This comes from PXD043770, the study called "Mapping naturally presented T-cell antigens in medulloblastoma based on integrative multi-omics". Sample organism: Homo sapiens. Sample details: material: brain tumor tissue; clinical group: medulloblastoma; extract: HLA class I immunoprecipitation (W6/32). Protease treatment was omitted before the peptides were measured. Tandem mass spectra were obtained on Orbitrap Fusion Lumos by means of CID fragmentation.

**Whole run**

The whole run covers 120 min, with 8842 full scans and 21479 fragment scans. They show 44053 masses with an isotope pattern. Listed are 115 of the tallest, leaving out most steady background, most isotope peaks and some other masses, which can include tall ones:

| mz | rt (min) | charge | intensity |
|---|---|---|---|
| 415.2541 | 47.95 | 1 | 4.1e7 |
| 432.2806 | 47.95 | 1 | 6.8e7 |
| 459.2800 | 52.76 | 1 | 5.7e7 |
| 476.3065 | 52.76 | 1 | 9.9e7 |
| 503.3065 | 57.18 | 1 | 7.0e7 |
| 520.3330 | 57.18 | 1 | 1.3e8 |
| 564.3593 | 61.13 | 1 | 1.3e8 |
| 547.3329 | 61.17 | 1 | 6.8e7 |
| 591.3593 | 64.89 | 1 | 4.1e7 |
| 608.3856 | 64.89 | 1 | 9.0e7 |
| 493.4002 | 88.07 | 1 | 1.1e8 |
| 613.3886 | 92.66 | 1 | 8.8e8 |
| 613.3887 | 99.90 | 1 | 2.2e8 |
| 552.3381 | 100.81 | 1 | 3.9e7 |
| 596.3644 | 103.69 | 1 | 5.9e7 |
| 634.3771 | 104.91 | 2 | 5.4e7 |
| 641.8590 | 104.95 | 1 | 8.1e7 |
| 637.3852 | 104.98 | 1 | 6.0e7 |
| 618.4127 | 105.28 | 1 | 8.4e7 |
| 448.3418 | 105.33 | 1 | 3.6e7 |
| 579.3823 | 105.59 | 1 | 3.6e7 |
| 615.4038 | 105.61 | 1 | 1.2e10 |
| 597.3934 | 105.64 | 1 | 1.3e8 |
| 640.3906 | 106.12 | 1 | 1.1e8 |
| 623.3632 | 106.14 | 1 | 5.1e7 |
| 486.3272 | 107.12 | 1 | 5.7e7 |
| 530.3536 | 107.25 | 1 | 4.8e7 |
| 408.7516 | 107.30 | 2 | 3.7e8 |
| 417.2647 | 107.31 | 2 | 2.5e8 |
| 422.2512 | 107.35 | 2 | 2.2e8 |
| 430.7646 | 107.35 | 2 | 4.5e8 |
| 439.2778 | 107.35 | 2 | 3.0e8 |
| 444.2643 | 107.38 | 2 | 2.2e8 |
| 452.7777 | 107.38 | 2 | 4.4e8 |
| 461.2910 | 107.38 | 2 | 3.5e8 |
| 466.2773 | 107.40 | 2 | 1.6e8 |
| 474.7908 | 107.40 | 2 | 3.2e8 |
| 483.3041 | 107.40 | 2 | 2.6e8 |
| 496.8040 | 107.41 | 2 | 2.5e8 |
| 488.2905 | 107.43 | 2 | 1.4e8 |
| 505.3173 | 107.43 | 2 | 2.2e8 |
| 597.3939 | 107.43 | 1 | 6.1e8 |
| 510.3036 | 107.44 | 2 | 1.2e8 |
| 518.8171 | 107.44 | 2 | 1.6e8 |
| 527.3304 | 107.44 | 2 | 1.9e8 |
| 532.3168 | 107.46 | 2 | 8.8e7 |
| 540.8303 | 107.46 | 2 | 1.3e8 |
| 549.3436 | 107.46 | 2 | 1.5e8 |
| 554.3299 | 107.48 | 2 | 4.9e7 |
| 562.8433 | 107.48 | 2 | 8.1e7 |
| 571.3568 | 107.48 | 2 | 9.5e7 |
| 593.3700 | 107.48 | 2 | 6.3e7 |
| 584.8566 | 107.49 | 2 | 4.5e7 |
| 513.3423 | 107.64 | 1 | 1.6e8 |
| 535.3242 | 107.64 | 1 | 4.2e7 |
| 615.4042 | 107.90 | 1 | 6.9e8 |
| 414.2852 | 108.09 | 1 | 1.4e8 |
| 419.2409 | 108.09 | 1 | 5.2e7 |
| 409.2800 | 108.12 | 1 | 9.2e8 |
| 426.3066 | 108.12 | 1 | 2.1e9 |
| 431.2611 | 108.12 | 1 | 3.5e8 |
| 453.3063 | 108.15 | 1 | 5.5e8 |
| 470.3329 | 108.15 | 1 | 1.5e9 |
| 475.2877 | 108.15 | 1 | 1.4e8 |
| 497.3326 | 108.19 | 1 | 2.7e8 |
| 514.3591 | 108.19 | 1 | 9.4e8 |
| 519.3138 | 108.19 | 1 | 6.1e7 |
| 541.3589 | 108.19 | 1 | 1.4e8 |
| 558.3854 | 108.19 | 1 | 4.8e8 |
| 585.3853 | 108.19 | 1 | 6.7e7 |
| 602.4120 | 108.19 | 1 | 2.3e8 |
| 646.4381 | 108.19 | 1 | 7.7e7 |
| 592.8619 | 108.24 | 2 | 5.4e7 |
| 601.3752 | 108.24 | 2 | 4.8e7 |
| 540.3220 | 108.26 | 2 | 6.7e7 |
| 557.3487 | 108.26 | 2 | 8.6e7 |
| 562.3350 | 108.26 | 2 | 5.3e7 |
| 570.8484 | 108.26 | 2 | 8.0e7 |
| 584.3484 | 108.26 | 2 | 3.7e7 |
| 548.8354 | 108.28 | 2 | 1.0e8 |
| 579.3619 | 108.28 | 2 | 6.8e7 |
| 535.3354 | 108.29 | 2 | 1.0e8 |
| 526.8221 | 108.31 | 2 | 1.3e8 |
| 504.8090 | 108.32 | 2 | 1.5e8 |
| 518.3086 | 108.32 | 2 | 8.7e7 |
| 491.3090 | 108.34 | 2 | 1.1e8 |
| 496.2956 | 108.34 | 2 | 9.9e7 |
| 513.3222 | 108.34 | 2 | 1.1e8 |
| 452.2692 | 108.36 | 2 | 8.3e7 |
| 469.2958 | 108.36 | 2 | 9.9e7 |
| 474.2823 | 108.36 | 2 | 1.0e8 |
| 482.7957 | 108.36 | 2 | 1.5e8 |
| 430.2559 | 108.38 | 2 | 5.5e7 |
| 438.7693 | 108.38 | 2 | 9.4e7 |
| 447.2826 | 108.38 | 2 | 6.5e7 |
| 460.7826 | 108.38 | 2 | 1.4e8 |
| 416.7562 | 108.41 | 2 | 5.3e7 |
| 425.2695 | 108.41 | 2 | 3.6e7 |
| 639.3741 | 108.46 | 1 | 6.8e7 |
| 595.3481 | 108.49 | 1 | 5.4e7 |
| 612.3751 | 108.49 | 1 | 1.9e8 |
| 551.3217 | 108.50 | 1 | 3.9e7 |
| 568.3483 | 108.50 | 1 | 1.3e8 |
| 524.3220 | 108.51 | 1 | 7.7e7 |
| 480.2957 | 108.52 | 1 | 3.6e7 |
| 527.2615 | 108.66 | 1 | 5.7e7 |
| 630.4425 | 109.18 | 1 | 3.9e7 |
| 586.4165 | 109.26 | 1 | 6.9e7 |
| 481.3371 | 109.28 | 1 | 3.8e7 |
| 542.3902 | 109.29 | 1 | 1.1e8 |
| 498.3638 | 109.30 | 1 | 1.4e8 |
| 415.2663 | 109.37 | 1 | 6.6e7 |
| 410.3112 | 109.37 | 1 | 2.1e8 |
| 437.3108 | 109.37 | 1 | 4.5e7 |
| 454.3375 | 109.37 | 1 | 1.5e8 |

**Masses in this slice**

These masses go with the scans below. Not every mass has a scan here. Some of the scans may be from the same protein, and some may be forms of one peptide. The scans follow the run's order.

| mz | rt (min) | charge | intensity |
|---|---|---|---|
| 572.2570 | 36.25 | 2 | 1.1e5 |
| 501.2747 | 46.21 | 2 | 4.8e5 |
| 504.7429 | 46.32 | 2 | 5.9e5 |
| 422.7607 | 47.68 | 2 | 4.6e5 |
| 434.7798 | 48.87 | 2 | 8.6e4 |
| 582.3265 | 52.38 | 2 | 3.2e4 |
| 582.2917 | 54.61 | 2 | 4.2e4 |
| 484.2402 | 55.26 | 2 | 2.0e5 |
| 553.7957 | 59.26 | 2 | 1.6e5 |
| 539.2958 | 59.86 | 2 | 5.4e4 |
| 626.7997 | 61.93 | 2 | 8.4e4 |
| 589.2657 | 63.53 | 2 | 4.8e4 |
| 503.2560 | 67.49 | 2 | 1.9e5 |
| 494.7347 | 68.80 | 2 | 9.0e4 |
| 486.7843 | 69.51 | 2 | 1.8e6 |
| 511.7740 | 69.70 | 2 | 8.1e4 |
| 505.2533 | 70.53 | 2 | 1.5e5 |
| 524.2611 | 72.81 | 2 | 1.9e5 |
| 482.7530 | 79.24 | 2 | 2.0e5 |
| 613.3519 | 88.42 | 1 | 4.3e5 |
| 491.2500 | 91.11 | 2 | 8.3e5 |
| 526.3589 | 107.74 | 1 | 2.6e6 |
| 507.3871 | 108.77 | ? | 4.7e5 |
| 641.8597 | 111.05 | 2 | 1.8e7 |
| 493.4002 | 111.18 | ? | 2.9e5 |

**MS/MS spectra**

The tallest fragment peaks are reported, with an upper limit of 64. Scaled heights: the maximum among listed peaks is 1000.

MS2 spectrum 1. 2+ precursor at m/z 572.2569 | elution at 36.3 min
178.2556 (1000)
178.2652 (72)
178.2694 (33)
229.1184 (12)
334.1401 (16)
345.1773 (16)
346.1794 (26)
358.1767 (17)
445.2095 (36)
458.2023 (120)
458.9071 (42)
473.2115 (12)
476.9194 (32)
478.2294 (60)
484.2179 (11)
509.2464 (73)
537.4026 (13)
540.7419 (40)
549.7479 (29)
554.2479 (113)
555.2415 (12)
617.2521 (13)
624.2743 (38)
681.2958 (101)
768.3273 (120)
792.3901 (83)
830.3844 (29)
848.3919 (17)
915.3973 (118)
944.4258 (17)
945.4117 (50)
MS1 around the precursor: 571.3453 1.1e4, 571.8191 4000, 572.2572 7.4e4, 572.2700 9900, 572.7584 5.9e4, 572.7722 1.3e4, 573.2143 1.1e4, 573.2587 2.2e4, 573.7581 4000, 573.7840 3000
Explained peaks: 509.2464 y4, 624.2743 y5, 681.2958 y6, 768.3273 y7, 915.3973 y8, 458.2023 y8^2, 229.1184 b2, 848.3919 b8, 358.1767 b3-H2O, 445.2095 b4-H2O, 617.2521 b6-H2O, 830.3844 b8-H2O, 944.4258 b9-H2O, 945.4117 b9-NH3, 473.2115 b9-NH3^2
Top hit: EVFSGDGRNY [99%]

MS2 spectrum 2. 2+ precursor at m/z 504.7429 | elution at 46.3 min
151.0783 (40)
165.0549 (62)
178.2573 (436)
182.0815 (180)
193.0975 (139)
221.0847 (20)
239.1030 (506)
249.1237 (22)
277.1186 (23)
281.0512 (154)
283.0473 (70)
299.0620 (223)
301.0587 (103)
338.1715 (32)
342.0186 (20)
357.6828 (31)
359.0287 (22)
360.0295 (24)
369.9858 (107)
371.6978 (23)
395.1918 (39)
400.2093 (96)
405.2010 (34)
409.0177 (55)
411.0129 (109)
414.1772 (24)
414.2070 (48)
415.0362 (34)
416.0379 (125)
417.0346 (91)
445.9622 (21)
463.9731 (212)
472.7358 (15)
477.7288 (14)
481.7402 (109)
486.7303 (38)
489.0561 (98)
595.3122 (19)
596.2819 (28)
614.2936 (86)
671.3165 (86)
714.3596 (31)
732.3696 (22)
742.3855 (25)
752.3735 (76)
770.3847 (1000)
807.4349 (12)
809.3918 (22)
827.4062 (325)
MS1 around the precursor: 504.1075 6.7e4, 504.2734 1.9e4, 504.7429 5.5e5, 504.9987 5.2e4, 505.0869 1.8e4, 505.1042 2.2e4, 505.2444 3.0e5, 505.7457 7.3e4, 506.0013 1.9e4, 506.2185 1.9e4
Explained peaks: 182.0815 y1, 239.1030 y2, 338.1715 y3, 395.1918 y4, 595.3122 y6, 732.3696 y7, 277.1186 b2, 414.1772 b3, 614.2936 b5, 671.3165 b6, 770.3847 b7, 827.4062 b8, 414.2070 b8^2, 714.3596 y7-H2O, 357.6828 y7-H2O^2, 596.2819 b5-H2O, 752.3735 b7-H2O, 809.3918 b8-H2O, 405.2010 b8-H2O^2, 249.1237 a2, 742.3855 a7
Top hit: FEHSLGVGY [99%]

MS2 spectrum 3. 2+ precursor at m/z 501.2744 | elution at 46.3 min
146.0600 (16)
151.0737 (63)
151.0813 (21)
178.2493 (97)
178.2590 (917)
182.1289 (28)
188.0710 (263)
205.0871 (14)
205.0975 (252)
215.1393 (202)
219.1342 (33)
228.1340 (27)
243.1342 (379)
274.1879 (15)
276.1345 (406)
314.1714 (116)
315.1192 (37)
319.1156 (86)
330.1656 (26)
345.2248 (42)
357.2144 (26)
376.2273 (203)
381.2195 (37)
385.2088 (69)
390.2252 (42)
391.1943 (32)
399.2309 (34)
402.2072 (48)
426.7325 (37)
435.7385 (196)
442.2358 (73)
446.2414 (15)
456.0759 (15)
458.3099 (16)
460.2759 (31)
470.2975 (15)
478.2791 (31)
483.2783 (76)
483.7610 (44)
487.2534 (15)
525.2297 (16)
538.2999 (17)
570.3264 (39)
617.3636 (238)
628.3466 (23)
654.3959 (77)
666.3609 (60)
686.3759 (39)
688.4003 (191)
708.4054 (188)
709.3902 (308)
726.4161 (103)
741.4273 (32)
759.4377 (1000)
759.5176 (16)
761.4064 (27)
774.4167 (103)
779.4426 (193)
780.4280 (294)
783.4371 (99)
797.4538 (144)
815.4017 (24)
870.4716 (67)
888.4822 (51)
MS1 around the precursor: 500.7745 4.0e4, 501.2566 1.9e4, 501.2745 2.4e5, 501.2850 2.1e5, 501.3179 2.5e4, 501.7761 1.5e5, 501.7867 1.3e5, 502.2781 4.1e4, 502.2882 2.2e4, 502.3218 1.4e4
Explained peaks: 205.0975 y1, 276.1345 y2, 446.2414 y4, 774.4167 y7, 228.1340 b2, 726.4161 b7, 797.4538 b8, 399.2309 b8^2, 538.2999 b5-H2O, 708.4054 b7-H2O, 709.3902 b7-NH3, 779.4426 b8-H2O, 780.4280 b8-NH3, 390.2252 b8-H2O^2, 357.2144 internal-VKE
Top hit: QVKEAGIAW [95%]

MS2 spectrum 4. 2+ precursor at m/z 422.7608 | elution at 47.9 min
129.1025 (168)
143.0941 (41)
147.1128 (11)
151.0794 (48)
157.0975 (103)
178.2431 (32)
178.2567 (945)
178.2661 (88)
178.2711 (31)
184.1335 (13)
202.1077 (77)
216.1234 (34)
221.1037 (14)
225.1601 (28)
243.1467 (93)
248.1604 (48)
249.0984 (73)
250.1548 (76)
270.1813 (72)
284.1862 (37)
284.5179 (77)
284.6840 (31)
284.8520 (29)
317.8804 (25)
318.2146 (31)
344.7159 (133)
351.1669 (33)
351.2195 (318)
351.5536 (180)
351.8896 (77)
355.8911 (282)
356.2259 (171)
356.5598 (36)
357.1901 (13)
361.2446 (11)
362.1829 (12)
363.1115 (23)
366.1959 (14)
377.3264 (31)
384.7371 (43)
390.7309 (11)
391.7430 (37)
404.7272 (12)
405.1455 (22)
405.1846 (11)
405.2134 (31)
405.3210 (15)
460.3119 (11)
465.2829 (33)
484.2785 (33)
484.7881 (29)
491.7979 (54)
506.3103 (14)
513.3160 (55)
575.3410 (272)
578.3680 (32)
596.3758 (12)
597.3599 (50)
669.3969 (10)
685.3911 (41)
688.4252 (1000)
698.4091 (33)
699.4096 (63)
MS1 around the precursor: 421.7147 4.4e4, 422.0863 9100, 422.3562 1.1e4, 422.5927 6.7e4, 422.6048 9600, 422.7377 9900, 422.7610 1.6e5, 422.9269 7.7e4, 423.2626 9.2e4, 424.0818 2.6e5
Explained peaks: 147.1128 y1, 248.1604 y2, 361.2446 y3, 460.3119 y4, 575.3410 y5, 688.4252 y6, 344.7159 y6^2, 157.0975 b2, 270.1813 b3, 484.2785 b5, 597.3599 b6, 698.4091 b7, 129.1025 a2
Top hit: GVIDVITK [99%]

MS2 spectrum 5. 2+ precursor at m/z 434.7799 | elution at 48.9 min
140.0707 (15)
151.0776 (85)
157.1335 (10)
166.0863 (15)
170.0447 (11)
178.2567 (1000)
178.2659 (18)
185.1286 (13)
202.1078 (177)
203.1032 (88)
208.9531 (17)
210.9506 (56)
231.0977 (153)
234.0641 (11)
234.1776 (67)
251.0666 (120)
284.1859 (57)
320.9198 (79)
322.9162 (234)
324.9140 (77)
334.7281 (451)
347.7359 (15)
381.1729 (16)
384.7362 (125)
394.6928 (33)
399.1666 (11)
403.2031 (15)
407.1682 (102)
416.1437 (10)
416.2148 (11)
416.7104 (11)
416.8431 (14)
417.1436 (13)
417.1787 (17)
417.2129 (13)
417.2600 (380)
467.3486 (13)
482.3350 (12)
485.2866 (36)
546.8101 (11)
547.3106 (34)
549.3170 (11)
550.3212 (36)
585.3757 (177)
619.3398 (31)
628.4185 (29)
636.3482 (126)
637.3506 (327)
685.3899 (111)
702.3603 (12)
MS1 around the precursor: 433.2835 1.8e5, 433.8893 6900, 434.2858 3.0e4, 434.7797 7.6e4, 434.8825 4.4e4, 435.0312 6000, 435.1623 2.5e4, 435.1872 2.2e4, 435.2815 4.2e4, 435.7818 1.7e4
Explained peaks: none made
Top hit: no confident match

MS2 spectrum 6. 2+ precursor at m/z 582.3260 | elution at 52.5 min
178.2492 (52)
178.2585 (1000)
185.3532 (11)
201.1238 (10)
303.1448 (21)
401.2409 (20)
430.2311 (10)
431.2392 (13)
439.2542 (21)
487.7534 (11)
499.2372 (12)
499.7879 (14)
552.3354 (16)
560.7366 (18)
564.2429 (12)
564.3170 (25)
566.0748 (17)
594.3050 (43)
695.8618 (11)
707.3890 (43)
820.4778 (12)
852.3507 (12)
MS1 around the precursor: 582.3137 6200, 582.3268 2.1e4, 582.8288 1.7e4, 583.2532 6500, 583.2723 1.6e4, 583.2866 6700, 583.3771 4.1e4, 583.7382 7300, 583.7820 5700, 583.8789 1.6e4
Explained peaks: 303.1448 y2, 431.2392 y3, 594.3050 y4, 707.3890 y5, 820.4778 y6, 499.7879 b8^2, 439.2542 b4-H2O, 552.3354 b5-H2O
Top hit: ETILIYKHF [90%]

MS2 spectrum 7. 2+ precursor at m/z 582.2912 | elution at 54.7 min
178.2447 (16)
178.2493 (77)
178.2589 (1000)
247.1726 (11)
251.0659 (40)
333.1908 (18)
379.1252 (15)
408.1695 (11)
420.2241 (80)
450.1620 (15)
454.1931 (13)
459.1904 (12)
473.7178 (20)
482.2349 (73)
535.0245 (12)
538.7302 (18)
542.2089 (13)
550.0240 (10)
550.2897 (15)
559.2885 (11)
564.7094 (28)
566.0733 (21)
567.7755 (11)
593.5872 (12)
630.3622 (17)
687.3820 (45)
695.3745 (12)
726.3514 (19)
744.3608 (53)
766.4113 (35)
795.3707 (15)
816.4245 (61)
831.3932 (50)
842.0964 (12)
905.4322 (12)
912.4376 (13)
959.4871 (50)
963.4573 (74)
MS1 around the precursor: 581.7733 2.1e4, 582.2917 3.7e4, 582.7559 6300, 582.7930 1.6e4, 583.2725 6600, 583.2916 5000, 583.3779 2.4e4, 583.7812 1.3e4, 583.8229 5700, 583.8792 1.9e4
Explained peaks: 333.1908 y2, 420.2241 y3, 630.3622 y5, 687.3820 y6, 816.4245 y7, 963.4573 y8, 482.2349 y8^2, 744.3608 b7, 831.3932 b8, 959.4871 b9, 473.7178 y8-NH3^2, 459.1904 b4-H2O, 726.3514 b7-H2O, 550.2897 precursor-CH4SO^2
Top hit: SIM(ox)EGPLSKW [99%]

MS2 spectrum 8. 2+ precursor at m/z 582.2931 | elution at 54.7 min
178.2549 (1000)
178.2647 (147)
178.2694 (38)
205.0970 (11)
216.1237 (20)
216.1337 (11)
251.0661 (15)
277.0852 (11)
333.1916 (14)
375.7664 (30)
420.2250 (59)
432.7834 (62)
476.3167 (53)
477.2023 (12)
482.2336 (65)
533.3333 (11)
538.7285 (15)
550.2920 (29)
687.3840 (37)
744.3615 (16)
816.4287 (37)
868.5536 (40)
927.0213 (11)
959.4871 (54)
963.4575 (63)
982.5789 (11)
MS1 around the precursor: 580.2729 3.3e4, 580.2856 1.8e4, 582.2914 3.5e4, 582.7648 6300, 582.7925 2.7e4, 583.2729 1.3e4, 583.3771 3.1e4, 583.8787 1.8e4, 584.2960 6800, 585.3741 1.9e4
Same precursor as scan 7 and at about the same time. Shared peaks include that scan's b7, b9, y2, y3, y6, y7, y8 and y8^2.
Explained peaks: 205.0970 y1, 333.1916 y2, 420.2250 y3, 687.3840 y6, 816.4287 y7, 963.4575 y8, 482.2336 y8^2, 477.2023 b4, 744.3615 b7, 959.4871 b9, 550.2920 precursor-CH4SO^2
Top hit: SIM(ox)EGPLSKW [99%]

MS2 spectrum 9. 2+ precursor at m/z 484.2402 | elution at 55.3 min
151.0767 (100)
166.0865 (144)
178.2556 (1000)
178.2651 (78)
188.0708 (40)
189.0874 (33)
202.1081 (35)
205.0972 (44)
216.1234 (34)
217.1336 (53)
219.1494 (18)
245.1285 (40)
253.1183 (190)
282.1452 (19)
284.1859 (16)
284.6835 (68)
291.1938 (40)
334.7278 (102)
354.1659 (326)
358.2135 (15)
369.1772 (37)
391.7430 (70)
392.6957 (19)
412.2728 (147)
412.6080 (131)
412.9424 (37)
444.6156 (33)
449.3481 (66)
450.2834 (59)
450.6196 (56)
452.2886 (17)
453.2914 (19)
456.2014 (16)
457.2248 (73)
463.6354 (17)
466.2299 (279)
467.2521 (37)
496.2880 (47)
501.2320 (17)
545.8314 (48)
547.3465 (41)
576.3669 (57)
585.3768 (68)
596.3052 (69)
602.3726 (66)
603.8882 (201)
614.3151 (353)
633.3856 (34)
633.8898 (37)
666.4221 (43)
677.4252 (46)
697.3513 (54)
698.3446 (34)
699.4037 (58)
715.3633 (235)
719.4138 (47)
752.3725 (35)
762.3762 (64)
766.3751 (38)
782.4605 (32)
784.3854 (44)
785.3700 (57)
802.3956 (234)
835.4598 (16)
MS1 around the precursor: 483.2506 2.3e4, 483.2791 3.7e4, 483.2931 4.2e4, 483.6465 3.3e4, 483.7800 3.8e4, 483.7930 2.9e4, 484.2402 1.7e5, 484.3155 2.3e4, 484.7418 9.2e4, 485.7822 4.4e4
Explained peaks: 166.0865 y1, 253.1183 y2, 354.1659 y3, 467.2521 y4, 501.2320 b5, 614.3151 b6, 715.3633 b7, 802.3956 b8, 282.1452 b3-H2O, 369.1772 b4-H2O, 596.3052 b6-H2O, 697.3513 b7-H2O, 784.3854 b8-H2O, 785.3700 b8-NH3
Top hit: EVASNITSF [99%]

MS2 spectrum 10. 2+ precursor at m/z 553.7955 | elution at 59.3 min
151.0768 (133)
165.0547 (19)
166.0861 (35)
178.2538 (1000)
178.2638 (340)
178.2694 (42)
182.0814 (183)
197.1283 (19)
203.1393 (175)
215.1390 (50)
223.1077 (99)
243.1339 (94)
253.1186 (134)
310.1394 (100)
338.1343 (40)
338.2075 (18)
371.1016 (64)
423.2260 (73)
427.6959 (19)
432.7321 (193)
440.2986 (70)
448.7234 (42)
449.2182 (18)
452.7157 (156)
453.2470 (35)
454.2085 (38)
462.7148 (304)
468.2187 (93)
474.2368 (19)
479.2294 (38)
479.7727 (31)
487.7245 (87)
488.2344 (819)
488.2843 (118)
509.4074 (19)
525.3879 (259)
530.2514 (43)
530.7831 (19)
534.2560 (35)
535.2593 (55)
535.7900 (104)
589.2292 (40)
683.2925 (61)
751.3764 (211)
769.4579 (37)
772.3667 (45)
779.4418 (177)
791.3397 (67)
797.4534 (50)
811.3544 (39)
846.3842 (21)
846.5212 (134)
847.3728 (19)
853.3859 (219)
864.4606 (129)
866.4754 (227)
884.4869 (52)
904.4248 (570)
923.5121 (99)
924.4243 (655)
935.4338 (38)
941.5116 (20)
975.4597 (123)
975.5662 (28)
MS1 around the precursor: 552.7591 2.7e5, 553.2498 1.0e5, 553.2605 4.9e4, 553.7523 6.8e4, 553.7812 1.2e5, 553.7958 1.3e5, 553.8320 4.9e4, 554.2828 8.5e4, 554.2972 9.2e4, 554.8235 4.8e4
Explained peaks: 166.0861 y1, 223.1077 y2, 310.1394 y3, 423.2260 y4, 751.3764 y7, 864.4606 y8, 432.7321 y8^2, 243.1339 b2, 797.4534 b7, 884.4869 b8, 941.5116 b9, 338.2075 b3-H2O, 779.4418 b7-H2O, 866.4754 b8-H2O, 923.5121 b9-H2O, 215.1390 a2, 769.4579 a7
Top hit: EIIGRDLSGF [99%]

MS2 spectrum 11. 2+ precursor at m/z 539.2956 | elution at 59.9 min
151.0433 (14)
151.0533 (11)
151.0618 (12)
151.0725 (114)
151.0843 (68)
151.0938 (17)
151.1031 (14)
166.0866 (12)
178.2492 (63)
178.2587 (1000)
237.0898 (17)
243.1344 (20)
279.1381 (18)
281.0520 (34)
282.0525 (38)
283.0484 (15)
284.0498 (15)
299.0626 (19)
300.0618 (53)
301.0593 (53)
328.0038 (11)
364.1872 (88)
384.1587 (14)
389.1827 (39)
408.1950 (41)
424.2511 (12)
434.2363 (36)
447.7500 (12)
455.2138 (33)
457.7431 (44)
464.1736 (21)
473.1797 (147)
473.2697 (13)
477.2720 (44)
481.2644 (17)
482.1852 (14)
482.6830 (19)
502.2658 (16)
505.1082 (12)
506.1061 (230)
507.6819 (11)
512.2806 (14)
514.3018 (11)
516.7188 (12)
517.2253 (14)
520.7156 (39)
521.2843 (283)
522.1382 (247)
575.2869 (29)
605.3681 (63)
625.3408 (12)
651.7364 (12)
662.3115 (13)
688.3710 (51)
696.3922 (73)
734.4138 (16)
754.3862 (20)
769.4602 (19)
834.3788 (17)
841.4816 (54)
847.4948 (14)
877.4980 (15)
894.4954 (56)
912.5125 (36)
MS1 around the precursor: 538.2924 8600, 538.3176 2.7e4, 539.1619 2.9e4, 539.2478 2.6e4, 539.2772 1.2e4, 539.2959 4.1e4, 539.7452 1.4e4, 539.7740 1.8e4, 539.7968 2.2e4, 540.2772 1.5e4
Explained peaks: 166.0866 y1, 364.1872 y3, 477.2720 y4, 605.3681 y5, 734.4138 y6, 847.4948 y7, 424.2511 y7^2, 912.5125 b8, 455.2138 b4-H2O, 696.3922 b6-H2O, 894.4954 b8-H2O, 447.7500 b8-H2O^2
Top hit: ETLEKLPTF [90%]

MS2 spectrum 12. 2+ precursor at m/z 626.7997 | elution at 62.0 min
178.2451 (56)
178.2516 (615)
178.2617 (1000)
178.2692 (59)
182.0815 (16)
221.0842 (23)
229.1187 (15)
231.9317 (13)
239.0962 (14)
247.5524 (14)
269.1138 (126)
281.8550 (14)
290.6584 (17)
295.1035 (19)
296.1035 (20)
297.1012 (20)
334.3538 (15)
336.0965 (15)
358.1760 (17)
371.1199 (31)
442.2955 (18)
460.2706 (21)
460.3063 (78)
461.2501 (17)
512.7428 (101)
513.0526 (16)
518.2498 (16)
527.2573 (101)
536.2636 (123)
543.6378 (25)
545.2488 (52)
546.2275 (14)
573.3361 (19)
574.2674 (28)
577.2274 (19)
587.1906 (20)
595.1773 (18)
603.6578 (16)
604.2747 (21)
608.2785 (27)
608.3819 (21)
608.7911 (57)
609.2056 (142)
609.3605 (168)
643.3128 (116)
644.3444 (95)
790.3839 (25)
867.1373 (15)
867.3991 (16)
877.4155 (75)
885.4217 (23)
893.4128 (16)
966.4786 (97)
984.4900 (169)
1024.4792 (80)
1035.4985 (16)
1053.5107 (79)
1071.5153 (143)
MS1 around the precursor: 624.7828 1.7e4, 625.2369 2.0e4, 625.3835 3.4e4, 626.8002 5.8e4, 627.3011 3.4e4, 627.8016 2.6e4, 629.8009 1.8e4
Explained peaks: 182.0815 y1, 269.1138 y2, 643.3128 y5, 790.3839 y6, 877.4155 y7, 1024.4792 y8, 512.7428 y8^2, 229.1187 b2, 885.4217 b7, 984.4900 b8, 1071.5153 b9, 536.2636 b9^2, 358.1760 b3-H2O, 867.3991 b7-H2O, 966.4786 b8-H2O, 1053.5107 b9-H2O, 527.2573 b9-H2O^2
Top hit: EVFSFKM(ox)VSY [99%]

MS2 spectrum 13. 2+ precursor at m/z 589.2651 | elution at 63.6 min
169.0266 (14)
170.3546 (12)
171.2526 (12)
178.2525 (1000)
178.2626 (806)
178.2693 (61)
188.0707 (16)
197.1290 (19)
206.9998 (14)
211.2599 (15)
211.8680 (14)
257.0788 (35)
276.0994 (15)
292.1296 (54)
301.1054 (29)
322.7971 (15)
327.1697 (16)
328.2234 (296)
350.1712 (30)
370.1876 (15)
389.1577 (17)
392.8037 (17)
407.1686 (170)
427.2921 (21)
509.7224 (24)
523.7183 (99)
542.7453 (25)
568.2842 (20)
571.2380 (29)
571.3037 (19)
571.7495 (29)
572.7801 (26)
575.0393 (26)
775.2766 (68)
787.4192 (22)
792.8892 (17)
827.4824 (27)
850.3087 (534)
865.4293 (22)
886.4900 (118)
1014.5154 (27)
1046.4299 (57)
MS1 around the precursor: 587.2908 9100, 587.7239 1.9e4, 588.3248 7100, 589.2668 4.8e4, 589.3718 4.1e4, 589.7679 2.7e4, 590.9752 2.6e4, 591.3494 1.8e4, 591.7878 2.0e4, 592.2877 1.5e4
Explained peaks: none made
Top hit: unassigned

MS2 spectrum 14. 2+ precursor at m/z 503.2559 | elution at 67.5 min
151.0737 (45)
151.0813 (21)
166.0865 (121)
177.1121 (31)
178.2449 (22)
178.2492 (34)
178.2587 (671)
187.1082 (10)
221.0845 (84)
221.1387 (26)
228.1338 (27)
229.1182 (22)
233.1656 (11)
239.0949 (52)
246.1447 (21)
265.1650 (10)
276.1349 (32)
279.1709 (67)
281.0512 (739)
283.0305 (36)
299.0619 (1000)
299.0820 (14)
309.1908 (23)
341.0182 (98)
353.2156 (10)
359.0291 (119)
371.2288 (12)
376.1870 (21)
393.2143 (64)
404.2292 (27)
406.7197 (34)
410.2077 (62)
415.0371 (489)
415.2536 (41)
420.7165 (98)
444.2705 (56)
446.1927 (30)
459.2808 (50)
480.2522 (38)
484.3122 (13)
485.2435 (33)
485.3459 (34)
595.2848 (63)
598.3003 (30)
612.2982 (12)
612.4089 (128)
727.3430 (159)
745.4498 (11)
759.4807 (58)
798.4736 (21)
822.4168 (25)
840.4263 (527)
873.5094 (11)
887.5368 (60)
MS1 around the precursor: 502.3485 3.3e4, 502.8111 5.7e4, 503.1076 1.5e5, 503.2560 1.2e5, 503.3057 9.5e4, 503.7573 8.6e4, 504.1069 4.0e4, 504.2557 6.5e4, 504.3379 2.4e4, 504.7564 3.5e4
Explained peaks: 166.0865 y1, 279.1709 y2, 598.3003 b5, 727.3430 b6, 840.4263 b7, 420.7165 b7^2, 822.4168 b7-H2O
Top hit: LEHFAELF [85%]

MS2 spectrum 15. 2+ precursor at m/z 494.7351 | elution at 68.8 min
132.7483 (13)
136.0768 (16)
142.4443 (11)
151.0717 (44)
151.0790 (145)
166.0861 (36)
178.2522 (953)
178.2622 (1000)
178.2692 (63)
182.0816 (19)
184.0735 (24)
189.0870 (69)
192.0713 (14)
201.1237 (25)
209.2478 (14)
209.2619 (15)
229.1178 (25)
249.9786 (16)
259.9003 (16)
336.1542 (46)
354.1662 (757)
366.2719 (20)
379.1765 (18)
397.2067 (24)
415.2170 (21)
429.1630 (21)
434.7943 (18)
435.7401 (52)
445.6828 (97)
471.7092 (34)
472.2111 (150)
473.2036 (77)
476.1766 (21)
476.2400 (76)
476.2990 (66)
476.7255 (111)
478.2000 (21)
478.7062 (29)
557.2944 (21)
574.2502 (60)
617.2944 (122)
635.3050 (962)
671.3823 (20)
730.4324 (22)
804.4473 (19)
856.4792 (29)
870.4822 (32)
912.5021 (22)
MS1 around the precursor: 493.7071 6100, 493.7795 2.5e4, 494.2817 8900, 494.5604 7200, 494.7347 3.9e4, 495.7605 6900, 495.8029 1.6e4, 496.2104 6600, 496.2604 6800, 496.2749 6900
Explained peaks: 166.0861 y1, 354.1662 y3, 574.2502 y5, 229.1178 b2, 415.2170 b4, 635.3050 b6, 336.1542 y3-H2O, 397.2067 b4-H2O, 617.2944 b6-H2O, 201.1237 a2, 136.0768 Y immonium
Top hit: DISVGYSTF [90%]

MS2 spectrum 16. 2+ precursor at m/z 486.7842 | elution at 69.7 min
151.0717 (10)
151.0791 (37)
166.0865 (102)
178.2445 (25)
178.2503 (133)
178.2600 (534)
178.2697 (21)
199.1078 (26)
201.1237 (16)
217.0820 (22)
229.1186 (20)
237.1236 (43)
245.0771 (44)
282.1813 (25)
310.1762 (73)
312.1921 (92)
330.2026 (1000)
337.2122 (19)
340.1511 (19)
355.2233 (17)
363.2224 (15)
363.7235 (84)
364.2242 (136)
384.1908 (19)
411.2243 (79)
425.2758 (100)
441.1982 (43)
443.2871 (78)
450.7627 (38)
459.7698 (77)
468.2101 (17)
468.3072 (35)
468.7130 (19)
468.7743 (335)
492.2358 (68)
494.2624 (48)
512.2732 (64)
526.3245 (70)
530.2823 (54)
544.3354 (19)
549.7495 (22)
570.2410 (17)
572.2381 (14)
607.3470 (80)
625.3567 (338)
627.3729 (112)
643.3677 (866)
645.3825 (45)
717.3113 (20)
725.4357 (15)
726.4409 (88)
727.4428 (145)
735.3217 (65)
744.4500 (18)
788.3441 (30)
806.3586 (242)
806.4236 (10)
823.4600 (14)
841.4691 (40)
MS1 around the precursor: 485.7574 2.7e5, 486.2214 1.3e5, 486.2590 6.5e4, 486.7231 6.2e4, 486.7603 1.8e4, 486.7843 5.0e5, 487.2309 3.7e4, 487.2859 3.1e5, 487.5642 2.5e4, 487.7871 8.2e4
Explained peaks: 330.2026 y3, 443.2871 y4, 544.3354 y5, 645.3825 y6, 744.4500 y7, 229.1186 b2, 530.2823 b5, 643.3677 b6, 841.4691 b8, 312.1921 y3-H2O, 425.2758 y4-H2O, 526.3245 y5-H2O, 627.3729 y6-H2O, 726.4409 y7-H2O, 310.1762 b3-H2O, 411.2243 b4-H2O, 512.2732 b5-H2O, 625.3567 b6-H2O, 823.4600 b8-H2O, 201.1237 a2, 199.1078 internal-PT
Top hit: EVVTTIPTI [99%]

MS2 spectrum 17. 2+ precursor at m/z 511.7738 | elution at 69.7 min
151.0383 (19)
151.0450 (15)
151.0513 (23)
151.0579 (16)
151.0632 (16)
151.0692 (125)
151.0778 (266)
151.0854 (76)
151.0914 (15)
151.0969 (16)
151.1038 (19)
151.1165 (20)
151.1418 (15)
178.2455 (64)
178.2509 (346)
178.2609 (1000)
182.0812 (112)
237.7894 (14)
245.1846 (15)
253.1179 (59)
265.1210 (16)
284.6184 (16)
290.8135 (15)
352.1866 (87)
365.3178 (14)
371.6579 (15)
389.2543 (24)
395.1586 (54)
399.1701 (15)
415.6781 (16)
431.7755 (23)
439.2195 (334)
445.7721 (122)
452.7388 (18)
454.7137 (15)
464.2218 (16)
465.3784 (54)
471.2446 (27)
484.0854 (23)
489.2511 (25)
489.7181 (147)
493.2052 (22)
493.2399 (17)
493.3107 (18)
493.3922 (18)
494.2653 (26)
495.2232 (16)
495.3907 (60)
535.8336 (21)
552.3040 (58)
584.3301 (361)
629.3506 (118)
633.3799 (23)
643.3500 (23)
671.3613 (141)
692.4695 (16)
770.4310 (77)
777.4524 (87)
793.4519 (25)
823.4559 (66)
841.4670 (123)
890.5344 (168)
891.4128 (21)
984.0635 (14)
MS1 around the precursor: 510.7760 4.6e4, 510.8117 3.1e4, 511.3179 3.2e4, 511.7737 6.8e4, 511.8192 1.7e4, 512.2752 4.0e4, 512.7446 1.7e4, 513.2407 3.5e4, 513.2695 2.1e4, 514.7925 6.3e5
Explained peaks: 182.0812 y1, 253.1179 y2, 352.1866 y3, 439.2195 y4, 552.3040 y5, 471.2446 b4, 584.3301 b5, 671.3613 b6, 770.4310 b7, 841.4670 b8, 823.4559 b8-H2O
Top hit: VEEILSVAY [99%]

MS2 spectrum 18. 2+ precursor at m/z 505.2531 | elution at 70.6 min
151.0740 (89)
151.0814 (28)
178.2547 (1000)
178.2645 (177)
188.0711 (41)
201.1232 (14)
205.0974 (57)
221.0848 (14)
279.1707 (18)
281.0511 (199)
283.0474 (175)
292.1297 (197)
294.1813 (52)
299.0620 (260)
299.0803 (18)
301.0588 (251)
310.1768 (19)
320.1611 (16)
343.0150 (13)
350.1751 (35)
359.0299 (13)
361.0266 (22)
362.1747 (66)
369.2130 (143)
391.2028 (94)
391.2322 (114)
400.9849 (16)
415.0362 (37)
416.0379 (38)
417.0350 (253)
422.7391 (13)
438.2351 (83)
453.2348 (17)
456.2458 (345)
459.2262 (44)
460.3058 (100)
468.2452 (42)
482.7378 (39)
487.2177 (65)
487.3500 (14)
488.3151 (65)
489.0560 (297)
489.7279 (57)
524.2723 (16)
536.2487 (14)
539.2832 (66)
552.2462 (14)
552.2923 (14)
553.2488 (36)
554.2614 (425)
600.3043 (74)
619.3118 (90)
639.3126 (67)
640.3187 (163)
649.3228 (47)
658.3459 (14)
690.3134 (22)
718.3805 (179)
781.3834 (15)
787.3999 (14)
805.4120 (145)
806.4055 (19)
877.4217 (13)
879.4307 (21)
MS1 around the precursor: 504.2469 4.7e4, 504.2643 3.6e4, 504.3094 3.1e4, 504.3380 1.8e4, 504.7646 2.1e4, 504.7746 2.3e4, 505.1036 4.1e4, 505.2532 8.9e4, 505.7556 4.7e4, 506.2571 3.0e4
Explained peaks: 205.0974 y1, 292.1297 y2, 391.2028 y3, 554.2614 y4, 781.3834 y7, 456.2458 b5, 619.3118 b6, 718.3805 b7, 805.4120 b8, 536.2487 y4-H2O, 310.1768 b3-H2O, 438.2351 b5-H2O, 787.3999 b8-H2O, 201.1232 a2
Top hit: EVVGAYVSW [99%]

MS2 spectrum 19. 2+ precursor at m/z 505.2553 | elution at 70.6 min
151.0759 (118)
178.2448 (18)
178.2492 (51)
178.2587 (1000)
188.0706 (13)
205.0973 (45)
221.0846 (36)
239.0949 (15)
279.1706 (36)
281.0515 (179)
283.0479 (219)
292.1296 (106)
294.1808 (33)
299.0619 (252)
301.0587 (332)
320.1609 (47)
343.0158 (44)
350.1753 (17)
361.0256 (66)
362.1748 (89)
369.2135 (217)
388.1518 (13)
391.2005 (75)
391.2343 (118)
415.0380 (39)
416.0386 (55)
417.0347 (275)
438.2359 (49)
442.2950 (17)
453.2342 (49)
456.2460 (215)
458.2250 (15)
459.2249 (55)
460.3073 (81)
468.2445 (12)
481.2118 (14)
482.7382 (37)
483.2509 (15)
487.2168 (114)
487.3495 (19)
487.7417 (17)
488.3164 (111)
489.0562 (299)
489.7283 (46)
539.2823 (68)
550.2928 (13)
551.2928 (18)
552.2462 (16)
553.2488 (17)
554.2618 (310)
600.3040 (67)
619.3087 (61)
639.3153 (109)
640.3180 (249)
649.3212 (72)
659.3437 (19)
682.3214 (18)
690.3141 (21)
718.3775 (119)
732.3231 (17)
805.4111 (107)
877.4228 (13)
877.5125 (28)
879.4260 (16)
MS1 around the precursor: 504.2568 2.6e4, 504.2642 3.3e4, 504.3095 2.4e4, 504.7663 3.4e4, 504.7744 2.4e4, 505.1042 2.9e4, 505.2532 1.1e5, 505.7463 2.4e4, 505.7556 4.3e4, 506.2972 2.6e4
Same precursor as scan 18 and at about the same time. Shared peaks include that scan's b5, b6, b7, b8, y1, y2, y3 and y4.
Explained peaks: 205.0973 y1, 292.1296 y2, 391.2005 y3, 554.2618 y4, 682.3214 y6, 456.2460 b5, 619.3087 b6, 718.3775 b7, 805.4111 b8, 438.2359 b5-H2O
Top hit: EVVGAYVSW [98%]

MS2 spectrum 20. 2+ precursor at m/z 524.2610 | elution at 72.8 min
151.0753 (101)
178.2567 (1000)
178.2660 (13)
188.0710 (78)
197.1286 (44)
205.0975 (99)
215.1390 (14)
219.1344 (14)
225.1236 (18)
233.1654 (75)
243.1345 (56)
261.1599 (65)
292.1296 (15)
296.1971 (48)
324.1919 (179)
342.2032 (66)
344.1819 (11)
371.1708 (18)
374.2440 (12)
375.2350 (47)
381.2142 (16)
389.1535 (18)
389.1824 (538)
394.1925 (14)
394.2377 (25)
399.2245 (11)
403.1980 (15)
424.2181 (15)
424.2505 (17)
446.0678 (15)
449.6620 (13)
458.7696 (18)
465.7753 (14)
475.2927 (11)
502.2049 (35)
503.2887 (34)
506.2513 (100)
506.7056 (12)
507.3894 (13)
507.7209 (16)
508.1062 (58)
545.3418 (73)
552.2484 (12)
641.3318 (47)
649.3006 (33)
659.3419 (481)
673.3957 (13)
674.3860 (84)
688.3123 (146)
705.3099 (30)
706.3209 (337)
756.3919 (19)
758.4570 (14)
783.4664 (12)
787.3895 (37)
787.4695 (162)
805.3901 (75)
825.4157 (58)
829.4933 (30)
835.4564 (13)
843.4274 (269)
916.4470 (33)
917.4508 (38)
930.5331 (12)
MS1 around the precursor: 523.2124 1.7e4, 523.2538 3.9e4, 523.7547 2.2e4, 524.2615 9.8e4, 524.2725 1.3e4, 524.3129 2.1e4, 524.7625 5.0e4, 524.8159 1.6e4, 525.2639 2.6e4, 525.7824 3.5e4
Explained peaks: 205.0975 y1, 292.1296 y2, 389.1824 y3, 552.2484 y4, 649.3006 y5, 706.3209 y6, 805.3901 y7, 243.1345 b2, 342.2032 b3, 399.2245 b4, 659.3419 b6, 756.3919 b7, 843.4274 b8, 371.1708 y3-H2O, 688.3123 y6-H2O, 225.1236 b2-H2O, 324.1919 b3-H2O, 381.2142 b4-H2O, 641.3318 b6-H2O, 825.4157 b8-H2O, 215.1390 a2
Top hit: EIVGPYPSW [99%]

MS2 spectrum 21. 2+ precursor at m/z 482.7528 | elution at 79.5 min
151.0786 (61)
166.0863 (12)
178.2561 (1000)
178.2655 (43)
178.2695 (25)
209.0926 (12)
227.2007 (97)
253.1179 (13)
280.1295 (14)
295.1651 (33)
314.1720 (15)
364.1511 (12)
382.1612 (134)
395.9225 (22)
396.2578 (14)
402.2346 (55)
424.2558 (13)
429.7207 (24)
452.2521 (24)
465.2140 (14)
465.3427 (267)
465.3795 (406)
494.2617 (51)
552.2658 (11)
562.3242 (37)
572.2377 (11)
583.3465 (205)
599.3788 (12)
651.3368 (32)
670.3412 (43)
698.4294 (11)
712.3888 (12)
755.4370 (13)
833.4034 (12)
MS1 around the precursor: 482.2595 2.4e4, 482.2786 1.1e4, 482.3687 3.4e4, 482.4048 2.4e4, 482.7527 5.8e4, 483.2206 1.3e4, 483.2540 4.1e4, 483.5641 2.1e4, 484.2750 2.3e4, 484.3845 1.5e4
Explained peaks: 166.0863 y1, 253.1179 y2, 382.1612 y3, 552.2658 y5, 651.3368 y6, 314.1720 b3, 583.3465 b6, 712.3888 b7, 364.1511 y3-H2O, 452.2521 b5-H2O
Top hit: DVVVGLESF [99%]

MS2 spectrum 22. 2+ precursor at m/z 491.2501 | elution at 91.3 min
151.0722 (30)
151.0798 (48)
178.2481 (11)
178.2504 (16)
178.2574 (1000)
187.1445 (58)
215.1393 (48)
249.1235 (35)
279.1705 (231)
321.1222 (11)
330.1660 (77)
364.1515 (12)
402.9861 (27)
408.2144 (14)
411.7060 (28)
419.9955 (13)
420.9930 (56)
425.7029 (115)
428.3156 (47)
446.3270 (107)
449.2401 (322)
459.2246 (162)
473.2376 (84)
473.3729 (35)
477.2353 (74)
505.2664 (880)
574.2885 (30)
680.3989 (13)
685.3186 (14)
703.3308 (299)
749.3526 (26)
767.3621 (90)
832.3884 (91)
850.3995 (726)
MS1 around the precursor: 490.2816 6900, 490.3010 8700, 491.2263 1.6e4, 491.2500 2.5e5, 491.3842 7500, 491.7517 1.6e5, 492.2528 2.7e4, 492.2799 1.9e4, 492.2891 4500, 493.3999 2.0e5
Explained peaks: 279.1705 y2, 408.2144 y3, 505.2664 y4, 767.3621 y6, 215.1393 b2, 330.1660 b3, 477.2353 b4, 574.2885 b5, 703.3308 b6, 850.3995 b7, 749.3526 y6-H2O, 459.2246 b4-H2O, 685.3186 b6-H2O, 832.3884 b7-H2O, 187.1445 a2, 449.2401 a4, 473.2376 internal-IDFP
Top hit: TIDFPEFL [99%]

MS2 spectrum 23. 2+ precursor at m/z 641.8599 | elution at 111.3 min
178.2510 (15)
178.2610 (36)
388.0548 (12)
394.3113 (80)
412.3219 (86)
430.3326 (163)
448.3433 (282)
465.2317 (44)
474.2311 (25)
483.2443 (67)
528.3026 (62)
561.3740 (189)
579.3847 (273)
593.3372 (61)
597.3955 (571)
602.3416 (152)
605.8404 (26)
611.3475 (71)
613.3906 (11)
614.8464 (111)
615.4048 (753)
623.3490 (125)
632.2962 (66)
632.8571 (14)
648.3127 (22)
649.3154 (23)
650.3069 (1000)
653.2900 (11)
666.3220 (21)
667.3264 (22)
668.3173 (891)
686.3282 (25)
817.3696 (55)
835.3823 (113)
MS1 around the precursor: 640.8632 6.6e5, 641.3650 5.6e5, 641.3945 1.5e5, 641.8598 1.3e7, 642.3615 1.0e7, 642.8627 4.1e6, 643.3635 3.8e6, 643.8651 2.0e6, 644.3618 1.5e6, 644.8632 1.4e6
Explained peaks: none made
Top hit: unknown

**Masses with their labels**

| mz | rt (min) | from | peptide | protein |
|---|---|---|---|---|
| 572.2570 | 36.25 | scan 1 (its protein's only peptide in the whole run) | EVFSGDGRNY | WDFY3 (rests on one peptide) |
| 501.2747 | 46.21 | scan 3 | QVKEAGIAW | INTS1 |
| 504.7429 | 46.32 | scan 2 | FEHSLGVGY | SAMHD1 |
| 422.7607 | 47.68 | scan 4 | GVIDVITK | SLC25A32 |
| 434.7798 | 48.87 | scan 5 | unassigned | - |
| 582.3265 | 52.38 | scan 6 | ETILIYKHF | MAP3K5 |
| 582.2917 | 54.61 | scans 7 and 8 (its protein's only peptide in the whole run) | SIM(ox)EGPLSKW | OSBPL9 (rests on one peptide) |
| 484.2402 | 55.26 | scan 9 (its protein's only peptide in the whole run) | EVASNITSF | ELP1 (rests on one peptide) |
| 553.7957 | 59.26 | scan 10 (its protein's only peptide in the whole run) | EIIGRDLSGF | NFATC4 (rests on one peptide) |
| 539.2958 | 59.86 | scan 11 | ETLEKLPTF | MAP3K5 |
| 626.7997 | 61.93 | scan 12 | EVFSFKM(ox)VSY | VPS13A |
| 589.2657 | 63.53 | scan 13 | unassigned | - |
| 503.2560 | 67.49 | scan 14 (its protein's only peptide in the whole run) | LEHFAELF | RAMP2 (rests on one peptide) |
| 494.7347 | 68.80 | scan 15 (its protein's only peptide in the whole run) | DISVGYSTF | ANK2 (rests on one peptide) |
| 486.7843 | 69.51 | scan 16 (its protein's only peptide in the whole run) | EVVTTIPTI | ARL1 (rests on one peptide) |
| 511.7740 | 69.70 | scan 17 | VEEILSVAY | DDX21 |
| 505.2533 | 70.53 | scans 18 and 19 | EVVGAYVSW | XPOT |
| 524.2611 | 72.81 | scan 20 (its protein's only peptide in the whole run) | EIVGPYPSW | CERS6 (rests on one peptide) |
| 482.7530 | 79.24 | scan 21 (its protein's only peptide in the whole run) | DVVVGLESF | ELP4 (rests on one peptide) |
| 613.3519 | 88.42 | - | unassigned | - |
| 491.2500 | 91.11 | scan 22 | TIDFPEFL | CALM1 |
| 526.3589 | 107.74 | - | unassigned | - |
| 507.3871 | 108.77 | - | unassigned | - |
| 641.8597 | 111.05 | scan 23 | unassigned | - |
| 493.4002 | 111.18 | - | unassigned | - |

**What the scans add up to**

- Scans 6 and 11: 2 peptides of Mitogen-activated protein kinase kinase kinase 5 (MAP3K5, Q99683). These scans cover residues 335-343 and 516-524 of its 1374 residues.